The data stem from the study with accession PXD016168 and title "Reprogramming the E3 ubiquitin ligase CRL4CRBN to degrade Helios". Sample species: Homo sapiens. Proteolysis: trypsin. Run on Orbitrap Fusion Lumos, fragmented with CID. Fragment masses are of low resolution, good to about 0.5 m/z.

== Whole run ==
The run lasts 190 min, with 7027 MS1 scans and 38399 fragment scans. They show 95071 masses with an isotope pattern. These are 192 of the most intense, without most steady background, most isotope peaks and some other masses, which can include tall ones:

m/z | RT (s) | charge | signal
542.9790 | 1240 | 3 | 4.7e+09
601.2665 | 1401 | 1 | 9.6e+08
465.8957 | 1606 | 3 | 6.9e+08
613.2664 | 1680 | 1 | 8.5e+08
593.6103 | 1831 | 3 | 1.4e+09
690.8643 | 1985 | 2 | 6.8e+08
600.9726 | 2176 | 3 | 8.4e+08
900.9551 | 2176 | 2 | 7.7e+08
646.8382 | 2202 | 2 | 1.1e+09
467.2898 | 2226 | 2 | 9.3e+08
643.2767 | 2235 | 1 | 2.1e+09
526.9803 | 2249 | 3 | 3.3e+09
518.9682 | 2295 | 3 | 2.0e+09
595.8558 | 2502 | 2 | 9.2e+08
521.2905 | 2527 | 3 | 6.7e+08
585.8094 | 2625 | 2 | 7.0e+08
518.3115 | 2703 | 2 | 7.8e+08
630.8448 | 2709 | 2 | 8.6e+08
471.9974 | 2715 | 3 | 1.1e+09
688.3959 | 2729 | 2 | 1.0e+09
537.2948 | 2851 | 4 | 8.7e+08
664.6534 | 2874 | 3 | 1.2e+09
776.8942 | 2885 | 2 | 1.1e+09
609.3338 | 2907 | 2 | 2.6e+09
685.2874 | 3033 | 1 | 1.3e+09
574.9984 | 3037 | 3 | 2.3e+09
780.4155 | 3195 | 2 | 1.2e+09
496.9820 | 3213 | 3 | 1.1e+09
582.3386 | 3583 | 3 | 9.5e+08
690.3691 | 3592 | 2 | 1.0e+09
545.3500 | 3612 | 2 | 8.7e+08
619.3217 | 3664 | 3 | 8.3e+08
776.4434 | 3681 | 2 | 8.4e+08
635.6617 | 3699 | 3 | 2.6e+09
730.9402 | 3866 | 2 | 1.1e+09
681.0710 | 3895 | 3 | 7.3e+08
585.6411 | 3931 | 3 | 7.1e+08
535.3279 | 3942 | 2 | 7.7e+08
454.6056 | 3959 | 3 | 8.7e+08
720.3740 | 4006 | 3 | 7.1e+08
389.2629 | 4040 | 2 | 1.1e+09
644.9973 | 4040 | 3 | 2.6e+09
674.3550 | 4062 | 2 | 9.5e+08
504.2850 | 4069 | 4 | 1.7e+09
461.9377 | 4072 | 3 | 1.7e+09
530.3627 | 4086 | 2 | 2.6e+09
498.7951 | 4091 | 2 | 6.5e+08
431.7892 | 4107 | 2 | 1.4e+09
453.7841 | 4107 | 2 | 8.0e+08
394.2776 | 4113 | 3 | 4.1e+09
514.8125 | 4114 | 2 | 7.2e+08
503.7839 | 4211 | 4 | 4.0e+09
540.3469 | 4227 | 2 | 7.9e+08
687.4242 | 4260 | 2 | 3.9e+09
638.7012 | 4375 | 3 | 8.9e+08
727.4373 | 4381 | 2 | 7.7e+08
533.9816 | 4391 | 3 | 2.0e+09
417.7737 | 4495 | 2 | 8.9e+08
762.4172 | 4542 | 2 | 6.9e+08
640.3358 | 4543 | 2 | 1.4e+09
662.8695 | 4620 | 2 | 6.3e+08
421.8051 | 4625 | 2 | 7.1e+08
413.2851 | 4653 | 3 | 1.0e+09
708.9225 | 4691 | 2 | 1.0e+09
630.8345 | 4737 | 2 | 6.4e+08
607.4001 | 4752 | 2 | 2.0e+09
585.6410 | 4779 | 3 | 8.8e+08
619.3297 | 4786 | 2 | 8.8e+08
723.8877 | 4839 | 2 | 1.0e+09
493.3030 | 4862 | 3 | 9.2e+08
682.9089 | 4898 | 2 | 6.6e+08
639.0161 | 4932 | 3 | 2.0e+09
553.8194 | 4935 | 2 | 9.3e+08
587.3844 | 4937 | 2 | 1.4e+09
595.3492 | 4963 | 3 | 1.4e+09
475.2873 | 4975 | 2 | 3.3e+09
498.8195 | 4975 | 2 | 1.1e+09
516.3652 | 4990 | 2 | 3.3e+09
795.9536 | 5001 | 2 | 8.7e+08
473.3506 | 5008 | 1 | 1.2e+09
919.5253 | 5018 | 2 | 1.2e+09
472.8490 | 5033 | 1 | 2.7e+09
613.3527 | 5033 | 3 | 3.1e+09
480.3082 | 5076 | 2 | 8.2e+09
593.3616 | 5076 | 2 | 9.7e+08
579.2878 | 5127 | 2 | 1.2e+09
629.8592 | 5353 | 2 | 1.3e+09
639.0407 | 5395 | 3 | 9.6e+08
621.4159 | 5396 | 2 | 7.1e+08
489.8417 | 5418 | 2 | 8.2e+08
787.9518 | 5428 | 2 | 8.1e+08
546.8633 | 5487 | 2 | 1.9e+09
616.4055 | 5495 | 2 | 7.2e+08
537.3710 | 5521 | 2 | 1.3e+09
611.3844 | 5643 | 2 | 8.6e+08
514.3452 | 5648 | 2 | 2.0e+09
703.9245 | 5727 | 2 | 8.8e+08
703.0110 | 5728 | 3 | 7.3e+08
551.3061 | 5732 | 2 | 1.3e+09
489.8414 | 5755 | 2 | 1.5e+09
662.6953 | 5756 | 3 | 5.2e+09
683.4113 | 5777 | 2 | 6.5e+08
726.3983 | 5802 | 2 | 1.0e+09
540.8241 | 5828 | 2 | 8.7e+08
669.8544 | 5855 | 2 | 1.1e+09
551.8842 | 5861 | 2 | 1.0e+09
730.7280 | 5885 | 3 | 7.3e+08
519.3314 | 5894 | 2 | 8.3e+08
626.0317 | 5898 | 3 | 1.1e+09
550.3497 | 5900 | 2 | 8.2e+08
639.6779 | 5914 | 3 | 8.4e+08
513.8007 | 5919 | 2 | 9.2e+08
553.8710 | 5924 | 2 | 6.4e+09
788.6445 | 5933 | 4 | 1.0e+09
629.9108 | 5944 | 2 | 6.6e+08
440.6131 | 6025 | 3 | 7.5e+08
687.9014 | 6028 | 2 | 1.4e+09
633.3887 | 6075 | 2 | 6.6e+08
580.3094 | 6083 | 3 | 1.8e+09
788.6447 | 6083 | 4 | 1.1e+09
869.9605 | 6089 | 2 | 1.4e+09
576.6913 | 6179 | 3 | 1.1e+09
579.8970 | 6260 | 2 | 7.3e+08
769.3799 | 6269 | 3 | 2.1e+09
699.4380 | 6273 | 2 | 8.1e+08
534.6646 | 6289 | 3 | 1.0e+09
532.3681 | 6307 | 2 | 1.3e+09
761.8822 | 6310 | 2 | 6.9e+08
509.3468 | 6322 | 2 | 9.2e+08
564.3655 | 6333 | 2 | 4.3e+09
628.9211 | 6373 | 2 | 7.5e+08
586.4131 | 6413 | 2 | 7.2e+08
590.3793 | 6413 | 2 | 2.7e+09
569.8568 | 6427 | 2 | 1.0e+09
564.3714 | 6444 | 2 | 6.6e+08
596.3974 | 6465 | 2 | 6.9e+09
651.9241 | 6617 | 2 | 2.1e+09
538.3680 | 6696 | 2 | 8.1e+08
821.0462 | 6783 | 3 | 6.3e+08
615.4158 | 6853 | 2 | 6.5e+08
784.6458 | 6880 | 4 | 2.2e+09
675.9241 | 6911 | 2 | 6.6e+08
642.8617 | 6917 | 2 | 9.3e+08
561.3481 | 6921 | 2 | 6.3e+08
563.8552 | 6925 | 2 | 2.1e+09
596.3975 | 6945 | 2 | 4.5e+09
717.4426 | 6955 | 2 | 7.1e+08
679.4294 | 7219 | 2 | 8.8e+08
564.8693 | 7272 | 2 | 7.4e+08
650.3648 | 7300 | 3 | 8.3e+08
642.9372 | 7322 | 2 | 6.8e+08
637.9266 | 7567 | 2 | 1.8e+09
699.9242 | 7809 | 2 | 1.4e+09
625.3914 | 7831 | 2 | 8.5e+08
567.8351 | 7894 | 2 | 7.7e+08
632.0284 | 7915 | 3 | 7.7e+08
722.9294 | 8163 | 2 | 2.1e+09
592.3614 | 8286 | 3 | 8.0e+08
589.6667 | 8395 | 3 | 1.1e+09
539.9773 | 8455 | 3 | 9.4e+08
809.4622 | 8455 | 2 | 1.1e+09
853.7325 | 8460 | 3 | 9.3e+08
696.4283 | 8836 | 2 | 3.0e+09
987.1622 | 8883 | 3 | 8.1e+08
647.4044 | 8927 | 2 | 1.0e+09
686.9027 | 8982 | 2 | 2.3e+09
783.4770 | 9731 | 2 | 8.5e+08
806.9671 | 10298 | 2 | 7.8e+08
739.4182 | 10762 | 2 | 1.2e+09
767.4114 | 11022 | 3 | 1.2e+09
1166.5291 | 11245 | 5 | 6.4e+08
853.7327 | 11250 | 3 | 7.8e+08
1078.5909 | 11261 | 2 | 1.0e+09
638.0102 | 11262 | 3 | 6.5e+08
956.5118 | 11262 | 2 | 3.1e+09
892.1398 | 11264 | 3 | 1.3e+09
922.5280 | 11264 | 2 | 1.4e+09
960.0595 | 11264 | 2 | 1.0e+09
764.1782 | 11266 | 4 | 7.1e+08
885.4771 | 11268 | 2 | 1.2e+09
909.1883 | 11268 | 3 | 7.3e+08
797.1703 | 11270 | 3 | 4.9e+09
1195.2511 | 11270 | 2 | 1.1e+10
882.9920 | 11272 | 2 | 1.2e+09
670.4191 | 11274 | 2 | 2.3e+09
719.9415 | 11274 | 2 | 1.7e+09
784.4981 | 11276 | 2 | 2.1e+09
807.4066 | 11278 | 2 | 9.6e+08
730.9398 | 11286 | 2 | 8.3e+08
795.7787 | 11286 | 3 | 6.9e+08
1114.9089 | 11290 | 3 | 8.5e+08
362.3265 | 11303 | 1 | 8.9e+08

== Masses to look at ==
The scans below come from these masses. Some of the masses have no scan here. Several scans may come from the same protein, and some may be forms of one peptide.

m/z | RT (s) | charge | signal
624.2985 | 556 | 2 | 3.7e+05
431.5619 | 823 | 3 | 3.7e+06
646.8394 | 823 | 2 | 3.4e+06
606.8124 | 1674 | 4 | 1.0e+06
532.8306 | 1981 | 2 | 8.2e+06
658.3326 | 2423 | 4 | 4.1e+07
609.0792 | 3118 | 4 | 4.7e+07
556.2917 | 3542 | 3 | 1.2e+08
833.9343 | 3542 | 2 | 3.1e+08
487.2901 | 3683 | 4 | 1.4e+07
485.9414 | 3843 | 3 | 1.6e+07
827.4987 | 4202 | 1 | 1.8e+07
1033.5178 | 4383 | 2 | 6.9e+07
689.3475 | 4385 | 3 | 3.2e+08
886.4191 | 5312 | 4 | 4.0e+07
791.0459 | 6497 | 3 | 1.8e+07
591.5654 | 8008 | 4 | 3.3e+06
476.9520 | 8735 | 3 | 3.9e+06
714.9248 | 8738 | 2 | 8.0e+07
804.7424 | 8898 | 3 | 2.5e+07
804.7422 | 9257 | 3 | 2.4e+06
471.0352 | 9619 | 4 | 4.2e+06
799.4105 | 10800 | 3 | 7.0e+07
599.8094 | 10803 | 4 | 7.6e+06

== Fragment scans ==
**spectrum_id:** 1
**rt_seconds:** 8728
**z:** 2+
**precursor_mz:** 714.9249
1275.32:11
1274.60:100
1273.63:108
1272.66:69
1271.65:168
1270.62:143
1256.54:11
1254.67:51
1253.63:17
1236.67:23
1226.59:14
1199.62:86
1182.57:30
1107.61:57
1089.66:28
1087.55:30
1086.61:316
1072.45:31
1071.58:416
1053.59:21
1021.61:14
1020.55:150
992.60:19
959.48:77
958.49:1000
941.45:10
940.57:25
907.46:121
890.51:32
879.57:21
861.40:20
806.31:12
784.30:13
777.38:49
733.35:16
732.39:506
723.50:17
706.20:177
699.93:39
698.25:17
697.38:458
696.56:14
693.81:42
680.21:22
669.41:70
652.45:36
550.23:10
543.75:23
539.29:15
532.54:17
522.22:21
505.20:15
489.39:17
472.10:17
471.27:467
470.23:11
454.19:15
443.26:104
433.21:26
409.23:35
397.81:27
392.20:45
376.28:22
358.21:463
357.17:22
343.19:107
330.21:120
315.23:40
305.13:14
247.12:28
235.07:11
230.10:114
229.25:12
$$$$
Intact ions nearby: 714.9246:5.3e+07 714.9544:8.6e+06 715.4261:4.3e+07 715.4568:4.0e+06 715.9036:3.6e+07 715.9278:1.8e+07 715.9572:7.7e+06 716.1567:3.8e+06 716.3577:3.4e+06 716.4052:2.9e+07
Peptide: (tmt)-QLPEPLISFR
Estimated probability: 0.99
Labelled peaks:
a1	330.21
b1	358.21
y3-NH3	392.20
y3	409.23
a2	443.26
b2	471.27
b2 M+1	472.10
y4	522.22
a4	669.41
b4-NH3	680.21
b4	697.38
b4 M+1	698.25
p-H2O++	706.20
y6	732.39
y6 M+1	733.35
b5-NH3	777.38
a6	879.57
b6-NH3	890.51
b6	907.46
y8-H2O	940.57
y8	958.49
y8 M+1	959.48
b7	1020.55
b7 M+1	1021.61
y9-H2O	1053.59
y9	1071.58
y9 M+1	1072.45
b8-H2O	1089.66
b8	1107.61
b9-H2O	1236.67
b9	1254.67

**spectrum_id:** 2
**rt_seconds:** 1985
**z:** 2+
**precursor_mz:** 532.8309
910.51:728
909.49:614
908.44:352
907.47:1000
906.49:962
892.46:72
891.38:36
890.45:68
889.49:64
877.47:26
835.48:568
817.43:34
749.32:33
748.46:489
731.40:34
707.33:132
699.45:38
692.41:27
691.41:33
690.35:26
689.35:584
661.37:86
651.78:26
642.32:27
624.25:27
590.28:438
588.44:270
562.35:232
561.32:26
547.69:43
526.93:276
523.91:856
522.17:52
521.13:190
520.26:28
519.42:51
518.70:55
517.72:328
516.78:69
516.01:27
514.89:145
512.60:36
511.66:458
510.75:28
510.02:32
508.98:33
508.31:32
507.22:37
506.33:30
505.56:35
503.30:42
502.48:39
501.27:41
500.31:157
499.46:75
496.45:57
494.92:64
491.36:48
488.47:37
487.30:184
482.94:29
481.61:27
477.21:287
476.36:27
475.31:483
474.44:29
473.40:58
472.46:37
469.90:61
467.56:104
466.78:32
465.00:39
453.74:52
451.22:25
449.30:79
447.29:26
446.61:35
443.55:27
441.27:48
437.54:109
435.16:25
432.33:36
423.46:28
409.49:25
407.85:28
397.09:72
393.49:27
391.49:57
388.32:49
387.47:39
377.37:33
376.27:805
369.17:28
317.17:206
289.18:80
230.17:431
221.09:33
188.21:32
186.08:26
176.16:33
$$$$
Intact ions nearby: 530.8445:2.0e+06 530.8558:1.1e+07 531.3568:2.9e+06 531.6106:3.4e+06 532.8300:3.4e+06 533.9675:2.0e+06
Peptide: unidentified

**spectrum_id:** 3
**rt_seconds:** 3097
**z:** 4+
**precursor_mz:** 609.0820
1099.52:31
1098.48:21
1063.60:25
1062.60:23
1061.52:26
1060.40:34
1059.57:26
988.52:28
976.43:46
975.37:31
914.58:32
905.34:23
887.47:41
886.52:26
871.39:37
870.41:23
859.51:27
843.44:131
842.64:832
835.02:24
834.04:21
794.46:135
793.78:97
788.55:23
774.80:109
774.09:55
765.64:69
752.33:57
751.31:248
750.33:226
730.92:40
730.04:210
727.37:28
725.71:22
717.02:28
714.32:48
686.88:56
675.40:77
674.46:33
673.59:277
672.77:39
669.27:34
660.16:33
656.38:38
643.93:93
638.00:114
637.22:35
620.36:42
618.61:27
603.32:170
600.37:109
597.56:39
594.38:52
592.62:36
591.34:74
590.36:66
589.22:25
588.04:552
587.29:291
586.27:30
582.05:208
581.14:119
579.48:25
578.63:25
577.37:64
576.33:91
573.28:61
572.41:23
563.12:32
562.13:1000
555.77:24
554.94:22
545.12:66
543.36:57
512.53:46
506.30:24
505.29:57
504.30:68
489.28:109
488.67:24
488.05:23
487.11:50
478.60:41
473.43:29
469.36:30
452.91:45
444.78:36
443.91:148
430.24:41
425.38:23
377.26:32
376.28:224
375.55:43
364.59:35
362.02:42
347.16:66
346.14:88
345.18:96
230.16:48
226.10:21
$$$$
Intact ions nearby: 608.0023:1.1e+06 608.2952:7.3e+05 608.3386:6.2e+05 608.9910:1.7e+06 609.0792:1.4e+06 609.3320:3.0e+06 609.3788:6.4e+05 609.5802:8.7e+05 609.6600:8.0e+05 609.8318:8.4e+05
Peptide: unassigned

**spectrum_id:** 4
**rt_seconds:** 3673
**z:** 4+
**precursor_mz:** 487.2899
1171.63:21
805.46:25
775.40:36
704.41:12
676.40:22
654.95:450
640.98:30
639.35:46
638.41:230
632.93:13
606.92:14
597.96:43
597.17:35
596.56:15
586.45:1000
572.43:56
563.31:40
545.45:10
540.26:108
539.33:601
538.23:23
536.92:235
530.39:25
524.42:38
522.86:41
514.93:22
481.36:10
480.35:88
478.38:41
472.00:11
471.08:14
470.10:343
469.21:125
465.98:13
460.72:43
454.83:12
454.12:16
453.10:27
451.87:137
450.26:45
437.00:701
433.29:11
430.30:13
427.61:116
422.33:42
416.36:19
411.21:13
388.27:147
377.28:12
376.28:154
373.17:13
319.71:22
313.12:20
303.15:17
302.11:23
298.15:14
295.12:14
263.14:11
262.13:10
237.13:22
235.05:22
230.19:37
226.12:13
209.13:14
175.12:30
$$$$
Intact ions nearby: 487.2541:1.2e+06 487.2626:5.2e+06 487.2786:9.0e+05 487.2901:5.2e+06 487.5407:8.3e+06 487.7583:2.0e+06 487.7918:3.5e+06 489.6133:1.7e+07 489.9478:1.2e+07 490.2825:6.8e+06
Peptide: (tmt)-RPFSQNLVHVYK(tmt)
Estimated probability: 0.99
Labelled peaks:
y3++	319.71
y1	376.28
y1 M+1	377.28
y4++	388.27
b9+++	437.00
b10+++	470.10
b6++	480.35
b7++	536.92
y2	539.33
y2 M+1	540.26
b8++	586.45
y3	638.41
y3 M+1	639.35
b9++	654.95
y4	775.40
b8	1171.63

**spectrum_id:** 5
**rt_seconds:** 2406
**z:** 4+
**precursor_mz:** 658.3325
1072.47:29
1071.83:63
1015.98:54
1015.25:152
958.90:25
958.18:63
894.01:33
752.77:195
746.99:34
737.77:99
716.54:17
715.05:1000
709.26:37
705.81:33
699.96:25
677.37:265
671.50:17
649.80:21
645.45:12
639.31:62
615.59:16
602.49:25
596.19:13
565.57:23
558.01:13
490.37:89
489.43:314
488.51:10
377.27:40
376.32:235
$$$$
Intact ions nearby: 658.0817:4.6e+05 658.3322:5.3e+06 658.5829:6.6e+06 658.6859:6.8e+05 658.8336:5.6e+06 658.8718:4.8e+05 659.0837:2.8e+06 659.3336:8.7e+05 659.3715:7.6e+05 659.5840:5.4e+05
Peptide: (tmt)-HVVSC(cam)SSQDSTHC(cam)AENLLK(tmt)
Estimated probability: 0.99
Labelled peaks:
y1	376.32
y1 M+1	377.27
y2	489.43
y2 M+1	490.37
y3	602.49
b10-H2O++	649.80
b16+++	677.37
b17+++	715.05
y4	716.54
b18+++	752.77
b15++	958.18
b16++	1015.25

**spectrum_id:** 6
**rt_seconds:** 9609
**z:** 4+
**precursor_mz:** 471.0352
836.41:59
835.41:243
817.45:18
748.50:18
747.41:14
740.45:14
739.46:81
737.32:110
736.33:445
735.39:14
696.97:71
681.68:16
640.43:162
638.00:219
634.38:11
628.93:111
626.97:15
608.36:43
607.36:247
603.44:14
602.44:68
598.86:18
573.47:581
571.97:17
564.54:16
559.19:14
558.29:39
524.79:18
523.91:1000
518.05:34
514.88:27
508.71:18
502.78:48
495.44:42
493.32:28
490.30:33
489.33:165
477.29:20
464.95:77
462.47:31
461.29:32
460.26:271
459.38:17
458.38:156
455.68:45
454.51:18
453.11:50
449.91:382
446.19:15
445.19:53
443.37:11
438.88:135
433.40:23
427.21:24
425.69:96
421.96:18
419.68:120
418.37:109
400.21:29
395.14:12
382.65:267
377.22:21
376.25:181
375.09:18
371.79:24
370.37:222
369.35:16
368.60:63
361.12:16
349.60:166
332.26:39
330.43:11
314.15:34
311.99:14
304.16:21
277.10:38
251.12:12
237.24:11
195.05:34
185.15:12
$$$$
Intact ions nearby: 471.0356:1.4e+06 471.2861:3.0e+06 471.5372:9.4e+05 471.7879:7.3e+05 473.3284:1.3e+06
Peptide: (tmt)-MVFEVLGHHLLK(tmt)
Estimated probability: 0.99
Labelled peaks:
y7+++	349.60
y4++	370.37
y1	376.25
y1 M+1	377.22
y8+++	382.65
b5++	418.37
y9+++	425.69
y5++	438.88
b2	460.26
b2 M+1	461.29
y2	489.33
y2 M+1	490.30
y7++	523.91
y8++	573.47
y3	602.44
y3 M+1	603.44
b3	607.36
b3 M+1	608.36
y9-H2O++	628.93
y9++	638.00
b9++	640.43
b10++	696.97
b4	736.33
b4 M+1	737.32
y4	739.46
y4 M+1	740.45
b5	835.41
b5 M+1	836.41

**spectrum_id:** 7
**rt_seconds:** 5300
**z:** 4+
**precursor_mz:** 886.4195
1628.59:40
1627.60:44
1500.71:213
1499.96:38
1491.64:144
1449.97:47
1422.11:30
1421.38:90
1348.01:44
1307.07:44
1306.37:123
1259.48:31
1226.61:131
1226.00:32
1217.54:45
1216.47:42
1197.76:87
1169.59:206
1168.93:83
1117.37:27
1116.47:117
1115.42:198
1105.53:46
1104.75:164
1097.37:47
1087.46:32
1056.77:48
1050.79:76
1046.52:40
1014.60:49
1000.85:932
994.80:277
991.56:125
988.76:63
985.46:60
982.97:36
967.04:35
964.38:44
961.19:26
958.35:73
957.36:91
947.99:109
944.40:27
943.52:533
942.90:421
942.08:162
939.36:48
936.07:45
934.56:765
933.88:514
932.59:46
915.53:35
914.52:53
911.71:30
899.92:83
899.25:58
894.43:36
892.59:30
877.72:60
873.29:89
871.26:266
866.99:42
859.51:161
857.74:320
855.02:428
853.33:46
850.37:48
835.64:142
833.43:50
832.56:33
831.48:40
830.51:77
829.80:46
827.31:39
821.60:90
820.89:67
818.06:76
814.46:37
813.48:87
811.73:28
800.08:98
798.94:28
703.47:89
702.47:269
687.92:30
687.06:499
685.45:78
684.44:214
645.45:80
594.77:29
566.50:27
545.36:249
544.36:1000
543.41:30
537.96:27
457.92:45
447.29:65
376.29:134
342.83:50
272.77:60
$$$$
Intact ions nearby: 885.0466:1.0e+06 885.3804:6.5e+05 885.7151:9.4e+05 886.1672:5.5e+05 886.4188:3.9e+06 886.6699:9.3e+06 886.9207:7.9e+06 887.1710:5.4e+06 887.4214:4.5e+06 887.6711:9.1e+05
Peptide: (tmt)-SS(ph)FNVSDVARPEAAGSPPEEGGC(cam)TEGTPAK(tmt)
Estimated probability: 0.40
Runners-up: (tmt)-SSFNVS(ph)DVARPEAAGSPPEEGGC(cam)TEGTPAK(tmt) (prob. 0.30); (tmt)-S(ph)SFNVSDVARPEAAGSPPEEGGC(cam)TEGTPAK(tmt) (prob. 0.20)
The peaks do not settle the modification site.
Labelled peaks, assuming the first:
y1	376.29
y2	447.29
y3	544.36
y3 M+1	545.36
y4	645.45
y5-H2O	684.44
b10++	687.06
y5	702.47
y5 M+1	703.47
b12++ or y22+++	800.08
y6-H2O	813.48
b13++	835.64
b15-H3PO4++	850.37
b14++	871.26
y15++	873.29
b15++	899.92
y7	932.59
y26+++ or b16-H2O++	933.88
b16++	942.90
b7	1046.52
b19++	1104.75
b20++	1168.93
b21++	1197.76
b9	1216.47
b23++	1306.37
b25++	1421.38
b27-NH3++ or b27-H2O++	1491.64

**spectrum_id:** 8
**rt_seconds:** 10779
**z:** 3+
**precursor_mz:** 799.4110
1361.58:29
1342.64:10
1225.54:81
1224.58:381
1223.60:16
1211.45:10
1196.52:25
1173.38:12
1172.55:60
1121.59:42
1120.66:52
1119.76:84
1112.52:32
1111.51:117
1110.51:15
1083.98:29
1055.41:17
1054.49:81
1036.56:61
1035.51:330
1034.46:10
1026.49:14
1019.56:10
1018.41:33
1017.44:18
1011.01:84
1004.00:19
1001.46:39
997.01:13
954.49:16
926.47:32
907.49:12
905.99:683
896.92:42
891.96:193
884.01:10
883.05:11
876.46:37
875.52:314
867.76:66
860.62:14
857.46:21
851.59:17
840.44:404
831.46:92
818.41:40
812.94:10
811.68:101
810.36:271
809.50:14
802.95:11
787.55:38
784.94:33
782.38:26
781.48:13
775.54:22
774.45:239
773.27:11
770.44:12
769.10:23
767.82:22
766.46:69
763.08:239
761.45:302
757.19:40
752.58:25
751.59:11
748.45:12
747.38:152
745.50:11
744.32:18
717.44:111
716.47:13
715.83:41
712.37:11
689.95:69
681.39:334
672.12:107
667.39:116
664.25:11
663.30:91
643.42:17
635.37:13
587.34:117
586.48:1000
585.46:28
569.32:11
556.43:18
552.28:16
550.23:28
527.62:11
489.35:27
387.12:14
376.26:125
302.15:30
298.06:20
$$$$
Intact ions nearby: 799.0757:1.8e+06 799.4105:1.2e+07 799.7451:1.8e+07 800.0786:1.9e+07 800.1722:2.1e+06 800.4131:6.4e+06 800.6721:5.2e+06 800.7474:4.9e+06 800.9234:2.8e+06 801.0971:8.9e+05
Peptide: (tmt)-C(cam)C(cam)LFPFGLHC(cam)TGMPIK(tmt)
Estimated probability: 0.99
Labelled peaks:
y1	376.26
y2	489.35
b2	550.23
y3	586.48
y3 M+1	587.34
b3	663.30
b3 M+1	664.25
y10++	672.12
b9++	681.39
y4	717.44
b10++	761.45
y5	774.45
y5 M+1	775.54
a4	782.38
y12-H2O++	784.94
b4	810.36
b11++	811.68
b12-H2O++	831.46
b12++	840.44
y6-H2O	857.46
y6	875.52
y6 M+1	876.46
b13-H2O++	896.92
b13++	905.99
b15++	1011.01
y7-NH3	1018.41
y7-NH3 M+1	1019.56
y7	1035.51
b6	1054.49
b6 M+1	1055.41
b7	1111.51
b7 M+1	1112.52
y8	1172.55
y8 M+1	1173.38
b8	1224.58
b8 M+1	1225.54
b9	1361.58

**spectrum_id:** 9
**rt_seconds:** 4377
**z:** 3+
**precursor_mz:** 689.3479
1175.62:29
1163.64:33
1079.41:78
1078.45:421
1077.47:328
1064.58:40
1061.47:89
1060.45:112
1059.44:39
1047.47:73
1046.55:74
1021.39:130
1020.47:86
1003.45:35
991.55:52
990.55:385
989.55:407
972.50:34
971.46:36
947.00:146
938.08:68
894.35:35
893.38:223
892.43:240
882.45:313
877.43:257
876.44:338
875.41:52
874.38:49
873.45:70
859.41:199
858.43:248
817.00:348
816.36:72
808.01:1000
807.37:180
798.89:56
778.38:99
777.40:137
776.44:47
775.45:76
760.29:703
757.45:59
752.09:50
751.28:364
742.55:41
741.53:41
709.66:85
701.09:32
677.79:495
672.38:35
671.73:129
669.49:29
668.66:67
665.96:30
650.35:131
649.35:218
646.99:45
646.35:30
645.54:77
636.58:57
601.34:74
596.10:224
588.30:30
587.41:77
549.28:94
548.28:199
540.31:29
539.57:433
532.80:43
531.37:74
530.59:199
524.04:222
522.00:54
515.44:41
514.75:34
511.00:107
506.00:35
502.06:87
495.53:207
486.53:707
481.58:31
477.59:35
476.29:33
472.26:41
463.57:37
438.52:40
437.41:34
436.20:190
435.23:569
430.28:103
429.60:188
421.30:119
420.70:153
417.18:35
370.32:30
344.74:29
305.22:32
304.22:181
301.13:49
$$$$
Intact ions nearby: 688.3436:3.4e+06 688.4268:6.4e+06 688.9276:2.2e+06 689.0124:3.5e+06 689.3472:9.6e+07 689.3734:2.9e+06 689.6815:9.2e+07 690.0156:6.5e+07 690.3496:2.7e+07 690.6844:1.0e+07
Peptide: (tmt)-LEESSTIGQDQTLMER
Estimated probability: 0.99
Labelled peaks:
y2	304.22
y3-H2O	417.18
y3	435.23
y3 M+1	436.20
b2	472.26
y8++	511.00
b8++	524.04
y9++	539.57
y4	548.28
y4 M+1	549.28
y10++	596.10
b3	601.34
y5	649.35
b11++	709.66
b12++	760.29
b5	775.45
b5 M+1	776.44
y6	777.40
b13-H2O++	807.37
b6-H2O	858.43
y7-NH3	875.41
b6	876.44
y7	892.43
b7	989.55
y8	1020.47
b8	1046.55
y9-NH3	1060.45
y9-NH3 M+1	1061.47
y9	1077.47

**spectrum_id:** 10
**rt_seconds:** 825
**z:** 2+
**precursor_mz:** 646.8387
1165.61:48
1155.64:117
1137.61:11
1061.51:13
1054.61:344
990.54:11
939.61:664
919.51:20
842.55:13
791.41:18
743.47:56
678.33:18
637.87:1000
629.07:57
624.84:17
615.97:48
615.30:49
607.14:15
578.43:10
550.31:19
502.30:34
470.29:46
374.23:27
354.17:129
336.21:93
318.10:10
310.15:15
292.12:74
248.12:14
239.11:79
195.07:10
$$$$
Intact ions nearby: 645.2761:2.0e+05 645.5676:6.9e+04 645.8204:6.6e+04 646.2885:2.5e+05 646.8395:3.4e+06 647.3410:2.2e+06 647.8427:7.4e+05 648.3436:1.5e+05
Peptide: HTDPVQLQAAGR
Estimated probability: 0.99
Labelled peaks:
b2	239.11
b3-H2O	336.21
b3	354.17
y4	374.23
y9++	470.29
y5	502.30
b5	550.31
y6	615.30
p-H2O++	637.87
b6	678.33
y7	743.47
b7	791.41
b8	919.51
y9	939.61
b9	990.54
y10	1054.61
y11-H2O	1137.61
y11	1155.64

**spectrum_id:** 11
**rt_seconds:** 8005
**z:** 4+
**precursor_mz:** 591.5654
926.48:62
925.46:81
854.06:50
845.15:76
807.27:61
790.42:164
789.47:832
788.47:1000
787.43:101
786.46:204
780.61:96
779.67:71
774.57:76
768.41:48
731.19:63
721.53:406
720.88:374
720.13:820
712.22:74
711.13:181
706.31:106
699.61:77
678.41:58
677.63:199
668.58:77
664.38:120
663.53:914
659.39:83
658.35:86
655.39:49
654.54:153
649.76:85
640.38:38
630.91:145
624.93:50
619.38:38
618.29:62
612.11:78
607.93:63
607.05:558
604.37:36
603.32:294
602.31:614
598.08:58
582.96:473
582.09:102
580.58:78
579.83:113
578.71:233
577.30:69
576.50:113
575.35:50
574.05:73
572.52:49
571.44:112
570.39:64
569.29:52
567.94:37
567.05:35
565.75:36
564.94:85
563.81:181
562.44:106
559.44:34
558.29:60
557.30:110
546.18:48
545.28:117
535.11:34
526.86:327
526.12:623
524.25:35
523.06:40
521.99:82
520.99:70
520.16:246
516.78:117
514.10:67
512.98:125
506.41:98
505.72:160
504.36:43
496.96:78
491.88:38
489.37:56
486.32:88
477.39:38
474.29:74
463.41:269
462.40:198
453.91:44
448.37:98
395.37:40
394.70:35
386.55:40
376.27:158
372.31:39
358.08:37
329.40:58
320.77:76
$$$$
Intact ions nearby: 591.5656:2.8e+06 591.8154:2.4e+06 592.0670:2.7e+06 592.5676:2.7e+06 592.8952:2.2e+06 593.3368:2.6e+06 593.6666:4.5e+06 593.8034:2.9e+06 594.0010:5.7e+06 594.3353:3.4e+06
Peptide: (tmt)-QQATQHSMALLHWGALWR
Estimated probability: 0.99
Labelled peaks:
b6++	462.40
y7++	463.41
y3	474.29
b2	486.32
b12+++	526.12
y13+++	526.86
y4	545.28
y4 M+1	546.18
b3	557.30
b8++	571.44
y9++	576.50
y5	602.31
y5 M+1	603.32
b9++	607.05
b10-H2O++	654.54
b4	658.35
b10++	663.53
y11++	677.63
b11++	720.13
y12++	720.88
b5	786.46
b5 M+1	787.43
y6	788.47
y7	925.46

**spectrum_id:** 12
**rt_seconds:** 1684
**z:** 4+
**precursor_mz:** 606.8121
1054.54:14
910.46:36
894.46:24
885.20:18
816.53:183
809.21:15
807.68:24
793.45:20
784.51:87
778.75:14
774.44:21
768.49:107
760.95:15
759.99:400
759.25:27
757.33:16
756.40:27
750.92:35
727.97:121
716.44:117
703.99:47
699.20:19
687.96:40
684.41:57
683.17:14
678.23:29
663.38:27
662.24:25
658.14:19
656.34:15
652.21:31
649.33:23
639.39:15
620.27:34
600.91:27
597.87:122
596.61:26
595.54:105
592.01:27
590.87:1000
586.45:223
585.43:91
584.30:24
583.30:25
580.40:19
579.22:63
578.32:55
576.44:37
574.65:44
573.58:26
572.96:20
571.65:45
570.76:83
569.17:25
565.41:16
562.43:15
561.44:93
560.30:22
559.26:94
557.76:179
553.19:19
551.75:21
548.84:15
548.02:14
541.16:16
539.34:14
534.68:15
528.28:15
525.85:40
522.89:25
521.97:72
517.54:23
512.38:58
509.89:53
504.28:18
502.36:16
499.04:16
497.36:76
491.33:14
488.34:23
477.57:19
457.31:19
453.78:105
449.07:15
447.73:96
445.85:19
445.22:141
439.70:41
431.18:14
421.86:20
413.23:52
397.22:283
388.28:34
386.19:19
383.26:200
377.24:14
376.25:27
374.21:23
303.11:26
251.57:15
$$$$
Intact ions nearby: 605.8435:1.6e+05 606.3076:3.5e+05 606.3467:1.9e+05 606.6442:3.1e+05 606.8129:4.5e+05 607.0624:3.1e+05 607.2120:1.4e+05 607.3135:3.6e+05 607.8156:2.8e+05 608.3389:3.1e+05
Peptide: (tmt)-SQGGPHLSGAVGEEIRPSM(ox)NR
Estimated probability: 0.99
Labelled peaks:
b6++	397.22
b2	445.22
b7++	453.78
b4	559.26
b4 M+1	560.30
b10++	561.44
y5	620.27
y12++	687.96
b13++	703.99
y13++	716.44
y14++	759.99
b14++	768.49
b6	793.45

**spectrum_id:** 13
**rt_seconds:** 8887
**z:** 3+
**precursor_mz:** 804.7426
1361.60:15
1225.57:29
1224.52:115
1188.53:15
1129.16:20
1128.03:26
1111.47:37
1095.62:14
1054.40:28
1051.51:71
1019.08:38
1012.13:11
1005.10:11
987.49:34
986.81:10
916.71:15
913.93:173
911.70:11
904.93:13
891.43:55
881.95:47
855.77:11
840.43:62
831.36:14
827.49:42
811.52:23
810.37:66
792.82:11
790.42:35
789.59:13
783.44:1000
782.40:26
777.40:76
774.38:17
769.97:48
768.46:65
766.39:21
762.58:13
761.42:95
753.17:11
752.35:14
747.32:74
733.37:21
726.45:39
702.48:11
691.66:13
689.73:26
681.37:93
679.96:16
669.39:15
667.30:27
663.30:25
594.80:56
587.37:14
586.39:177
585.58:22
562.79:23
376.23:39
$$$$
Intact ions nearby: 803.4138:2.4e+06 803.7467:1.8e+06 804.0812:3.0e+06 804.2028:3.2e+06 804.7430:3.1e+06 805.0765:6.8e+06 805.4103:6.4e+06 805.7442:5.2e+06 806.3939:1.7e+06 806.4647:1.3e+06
Compared with scan 8, this peptide measures about 15.99 Da heavier. Shared peaks include that scan's b7, b8, b9, b9++, b10++, b12++, y1 and y3. Shifted by that mass, divided by the ion's charge: that scan's b13++ to 913.93, b15++ to 1019.08, y4 to 733.37, y5 to 790.42, y6 to 891.43.
Peptide: (tmt)-C(cam)C(cam)LFPFGLHC(cam)TGM(ox)PIK(tmt)
Estimated probability: 0.99
Labelled peaks:
y1	376.23
y3	586.39
y3 M+1	587.37
y8++	594.80
b3	663.30
b9++	681.37
y4	733.37
b10++	761.42
y5	790.42
b4	810.37
b4 M+1	811.52
b12++	840.43
y6	891.43
b13++	913.93
b15++	1019.08
y7	1051.51
b6	1054.40
b7	1111.47
y8	1188.53
b8	1224.52
b8 M+1	1225.57
b9	1361.60

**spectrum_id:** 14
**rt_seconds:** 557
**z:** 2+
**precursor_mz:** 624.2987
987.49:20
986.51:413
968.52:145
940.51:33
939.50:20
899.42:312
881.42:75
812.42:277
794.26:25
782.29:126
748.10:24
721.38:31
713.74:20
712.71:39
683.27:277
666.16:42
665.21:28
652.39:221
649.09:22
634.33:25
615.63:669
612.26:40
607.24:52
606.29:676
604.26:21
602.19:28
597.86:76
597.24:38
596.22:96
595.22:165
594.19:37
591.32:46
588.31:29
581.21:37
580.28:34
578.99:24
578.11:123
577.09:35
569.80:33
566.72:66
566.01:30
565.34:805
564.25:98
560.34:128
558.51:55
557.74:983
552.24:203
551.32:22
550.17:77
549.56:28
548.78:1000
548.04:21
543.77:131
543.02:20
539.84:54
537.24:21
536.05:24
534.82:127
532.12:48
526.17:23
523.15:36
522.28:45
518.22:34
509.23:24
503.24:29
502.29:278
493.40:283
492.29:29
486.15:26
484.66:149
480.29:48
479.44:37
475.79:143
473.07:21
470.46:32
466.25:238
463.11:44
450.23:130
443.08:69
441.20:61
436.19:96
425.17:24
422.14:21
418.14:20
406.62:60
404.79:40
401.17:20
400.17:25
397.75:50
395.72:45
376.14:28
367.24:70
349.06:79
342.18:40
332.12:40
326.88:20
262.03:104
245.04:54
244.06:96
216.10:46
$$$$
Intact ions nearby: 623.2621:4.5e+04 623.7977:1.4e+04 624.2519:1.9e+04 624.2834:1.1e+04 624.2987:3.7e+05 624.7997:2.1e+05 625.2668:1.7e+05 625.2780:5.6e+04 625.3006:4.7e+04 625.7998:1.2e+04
Peptide: (tmt)-HVVSC(cam)SSQD
Estimated probability: 0.99
Labelled peaks:
y2-H2O	244.06
y2	262.03
y3-NH3	332.12
y3	349.06
b1	367.24
y4-H2O	418.14
y4	436.19
b6++	450.23
b2	466.25
b8++	557.74
b3	565.34
y5-H2O	578.11
y5-H2O M+1	578.99
y5	596.22
y5 M+1	597.24
p-H2O++	615.63
b4-H2O	634.33
b4	652.39
y6-H2O	665.21
y6-NH3	666.16
y6	683.27
y7	782.29
b5	812.42
b6	899.42
b7-H2O	968.52
b7	986.51
b7 M+1	987.49

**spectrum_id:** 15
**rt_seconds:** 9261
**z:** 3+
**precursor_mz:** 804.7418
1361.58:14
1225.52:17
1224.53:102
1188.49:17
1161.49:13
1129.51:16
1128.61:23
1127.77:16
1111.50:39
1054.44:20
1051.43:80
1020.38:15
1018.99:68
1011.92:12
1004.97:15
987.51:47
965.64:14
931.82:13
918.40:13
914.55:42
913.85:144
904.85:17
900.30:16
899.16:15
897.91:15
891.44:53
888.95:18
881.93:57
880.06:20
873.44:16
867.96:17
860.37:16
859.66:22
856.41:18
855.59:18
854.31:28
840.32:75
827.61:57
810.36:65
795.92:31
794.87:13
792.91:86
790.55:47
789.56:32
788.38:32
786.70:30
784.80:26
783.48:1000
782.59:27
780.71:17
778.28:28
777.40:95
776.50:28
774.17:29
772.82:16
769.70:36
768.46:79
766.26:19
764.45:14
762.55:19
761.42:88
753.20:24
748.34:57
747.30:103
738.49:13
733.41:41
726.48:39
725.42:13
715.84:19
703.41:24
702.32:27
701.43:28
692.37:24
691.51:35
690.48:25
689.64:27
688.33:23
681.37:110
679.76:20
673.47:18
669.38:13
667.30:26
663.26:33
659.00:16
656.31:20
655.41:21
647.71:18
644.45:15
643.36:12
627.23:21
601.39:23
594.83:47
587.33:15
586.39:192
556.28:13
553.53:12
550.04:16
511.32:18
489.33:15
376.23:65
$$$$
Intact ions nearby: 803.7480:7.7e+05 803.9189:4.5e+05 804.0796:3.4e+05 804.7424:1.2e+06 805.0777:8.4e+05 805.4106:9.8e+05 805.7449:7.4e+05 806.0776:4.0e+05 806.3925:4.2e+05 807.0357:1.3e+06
Same precursor as scan 13, but 6 min later. Recurring here: scan 13's b15++, y1, y3, y4, y5, y6, y7 and y8++.
Peptide: (tmt)-C(cam)C(cam)LFPFGLHC(cam)TGM(ox)PIK(tmt)
Estimated probability: 0.99
Labelled peaks:
y1	376.23
y3	586.39
y3 M+1	587.33
y8++	594.83
b3	663.26
b9++	681.37
y4	733.41
b10++	761.42
y5	790.55
y12-H2O++	792.91
b4	810.36
b12++	840.32
y6	891.44
b13++	913.85
b15++	1018.99
y7	1051.43
b6	1054.44
b7	1111.50
b8	1224.53
b8 M+1	1225.52

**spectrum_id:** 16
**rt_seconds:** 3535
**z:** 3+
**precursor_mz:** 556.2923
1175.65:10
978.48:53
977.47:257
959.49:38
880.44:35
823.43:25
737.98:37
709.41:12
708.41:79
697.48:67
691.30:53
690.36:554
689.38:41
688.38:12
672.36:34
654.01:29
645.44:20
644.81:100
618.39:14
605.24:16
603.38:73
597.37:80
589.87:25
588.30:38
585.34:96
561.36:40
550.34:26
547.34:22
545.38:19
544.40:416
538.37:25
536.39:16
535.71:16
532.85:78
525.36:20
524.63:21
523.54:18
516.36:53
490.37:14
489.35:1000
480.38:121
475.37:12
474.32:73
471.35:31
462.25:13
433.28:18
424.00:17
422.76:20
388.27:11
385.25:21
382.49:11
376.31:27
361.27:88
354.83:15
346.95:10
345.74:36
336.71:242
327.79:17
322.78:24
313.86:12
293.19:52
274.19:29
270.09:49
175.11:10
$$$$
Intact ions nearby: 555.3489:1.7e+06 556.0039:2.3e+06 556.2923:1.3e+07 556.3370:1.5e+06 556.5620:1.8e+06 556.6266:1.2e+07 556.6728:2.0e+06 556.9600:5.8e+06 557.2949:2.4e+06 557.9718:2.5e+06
Peptide: (tmt)-ASQSSPGDFSISVR
Estimated probability: 0.99
Labelled peaks:
y2	274.19
b5-H2O++	336.71
y3	361.27
b2	388.27
b7++	422.76
b8-H2O++	471.35
y4	474.32
y4 M+1	475.37
b8++ or y9-H2O++	480.38
y9++	489.35
b3	516.36
y10++	532.85
p-H2O+++	550.34
y5	561.36
b4-H2O	585.34
b10-H2O++	588.30
b10++	597.37
b4	603.38
b11-H2O++	644.81
b11++	654.01
b5-H2O	672.36
b5	690.36
b5 M+1	691.30
b12++	697.48
y6	708.41
y6 M+1	709.41
b13-H2O++	737.98
y7	823.43
y8	880.44
b8	959.49
y9	977.47
y9 M+1	978.48

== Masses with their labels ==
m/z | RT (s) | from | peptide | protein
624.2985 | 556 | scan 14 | (tmt)-HVVSC(cam)SSQD | XRCC1
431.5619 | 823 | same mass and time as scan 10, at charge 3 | HTDPVQLQAAGR | GRAP2
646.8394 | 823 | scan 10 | HTDPVQLQAAGR | GRAP2
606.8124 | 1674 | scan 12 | (tmt)-SQGGPHLSGAVGEEIRPSM(ox)NR | GRAP2
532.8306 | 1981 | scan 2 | unknown | -
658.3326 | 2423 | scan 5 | (tmt)-HVVSC(cam)SSQDSTHC(cam)AENLLK(tmt) | XRCC1
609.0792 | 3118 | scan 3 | unknown | -
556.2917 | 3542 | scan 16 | (tmt)-ASQSSPGDFSISVR | GRAP2
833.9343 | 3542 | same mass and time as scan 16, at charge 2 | (tmt)-ASQSSPGDFSISVR | GRAP2
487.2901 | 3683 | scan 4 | (tmt)-RPFSQNLVHVYK(tmt) | NBEAL2
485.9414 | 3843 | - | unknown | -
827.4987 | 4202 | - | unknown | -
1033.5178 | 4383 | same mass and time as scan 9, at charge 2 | (tmt)-LEESSTIGQDQTLMER | SRPK1
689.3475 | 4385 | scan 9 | (tmt)-LEESSTIGQDQTLMER | SRPK1
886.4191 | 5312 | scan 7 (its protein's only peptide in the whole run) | (tmt)-SS(ph)FNVSDVARPEAAGSPPEEGGC(cam)TEGTPAK(tmt) (site uncertain) | ARHGAP45 (rests on one peptide)
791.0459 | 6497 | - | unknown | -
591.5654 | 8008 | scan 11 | (tmt)-QQATQHSMALLHWGALWR | NBEAL2
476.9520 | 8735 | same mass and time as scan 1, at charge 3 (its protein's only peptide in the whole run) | (tmt)-QLPEPLISFR | ARHGAP45 (rests on one peptide)
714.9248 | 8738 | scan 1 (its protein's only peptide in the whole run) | (tmt)-QLPEPLISFR | ARHGAP45 (rests on one peptide)
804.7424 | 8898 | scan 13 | (tmt)-C(cam)C(cam)LFPFGLHC(cam)TGM(ox)PIK(tmt) | LARS1
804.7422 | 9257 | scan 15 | (tmt)-C(cam)C(cam)LFPFGLHC(cam)TGM(ox)PIK(tmt) | LARS1
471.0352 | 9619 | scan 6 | (tmt)-MVFEVLGHHLLK(tmt) | SRPK1 (or a close relative)
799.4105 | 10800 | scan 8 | (tmt)-C(cam)C(cam)LFPFGLHC(cam)TGMPIK(tmt) | LARS1
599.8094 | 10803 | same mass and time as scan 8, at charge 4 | (tmt)-C(cam)C(cam)LFPFGLHC(cam)TGMPIK(tmt) | LARS1

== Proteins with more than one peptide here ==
- Scans 1 and 7: 2 peptides of Rho GTPase-activating protein 45 (ARHGAP45, Q92619). These scans cover residues 577-606 and 839-848 of its 1136 residues.
- Scans 4 and 11: 2 peptides of Neurobeachin-like protein 2 (NBEAL2, Q6ZNJ1). These scans cover residues 689-700 and 1791-1808 of its 2754 residues.
- Scans 5 and 14: 2 peptides of DNA repair protein XRCC1 (XRCC1, P18887). These scans cover residues 8-26 of its 633 residues.
- Scans 6 and 9: 2 peptides of SRSF protein kinase 1 (SRPK1, Q96SB4). These scans cover residues 163-174 and 330-345 of its 655 residues. 1 of the peptides could also come from a close relative.
- Scans 10, 12 and 16: 3 peptides of GRB2-related adapter protein 2 (GRAP2, O75791). These scans cover residues 84-97, 164-184 and 261-272 of its 330 residues.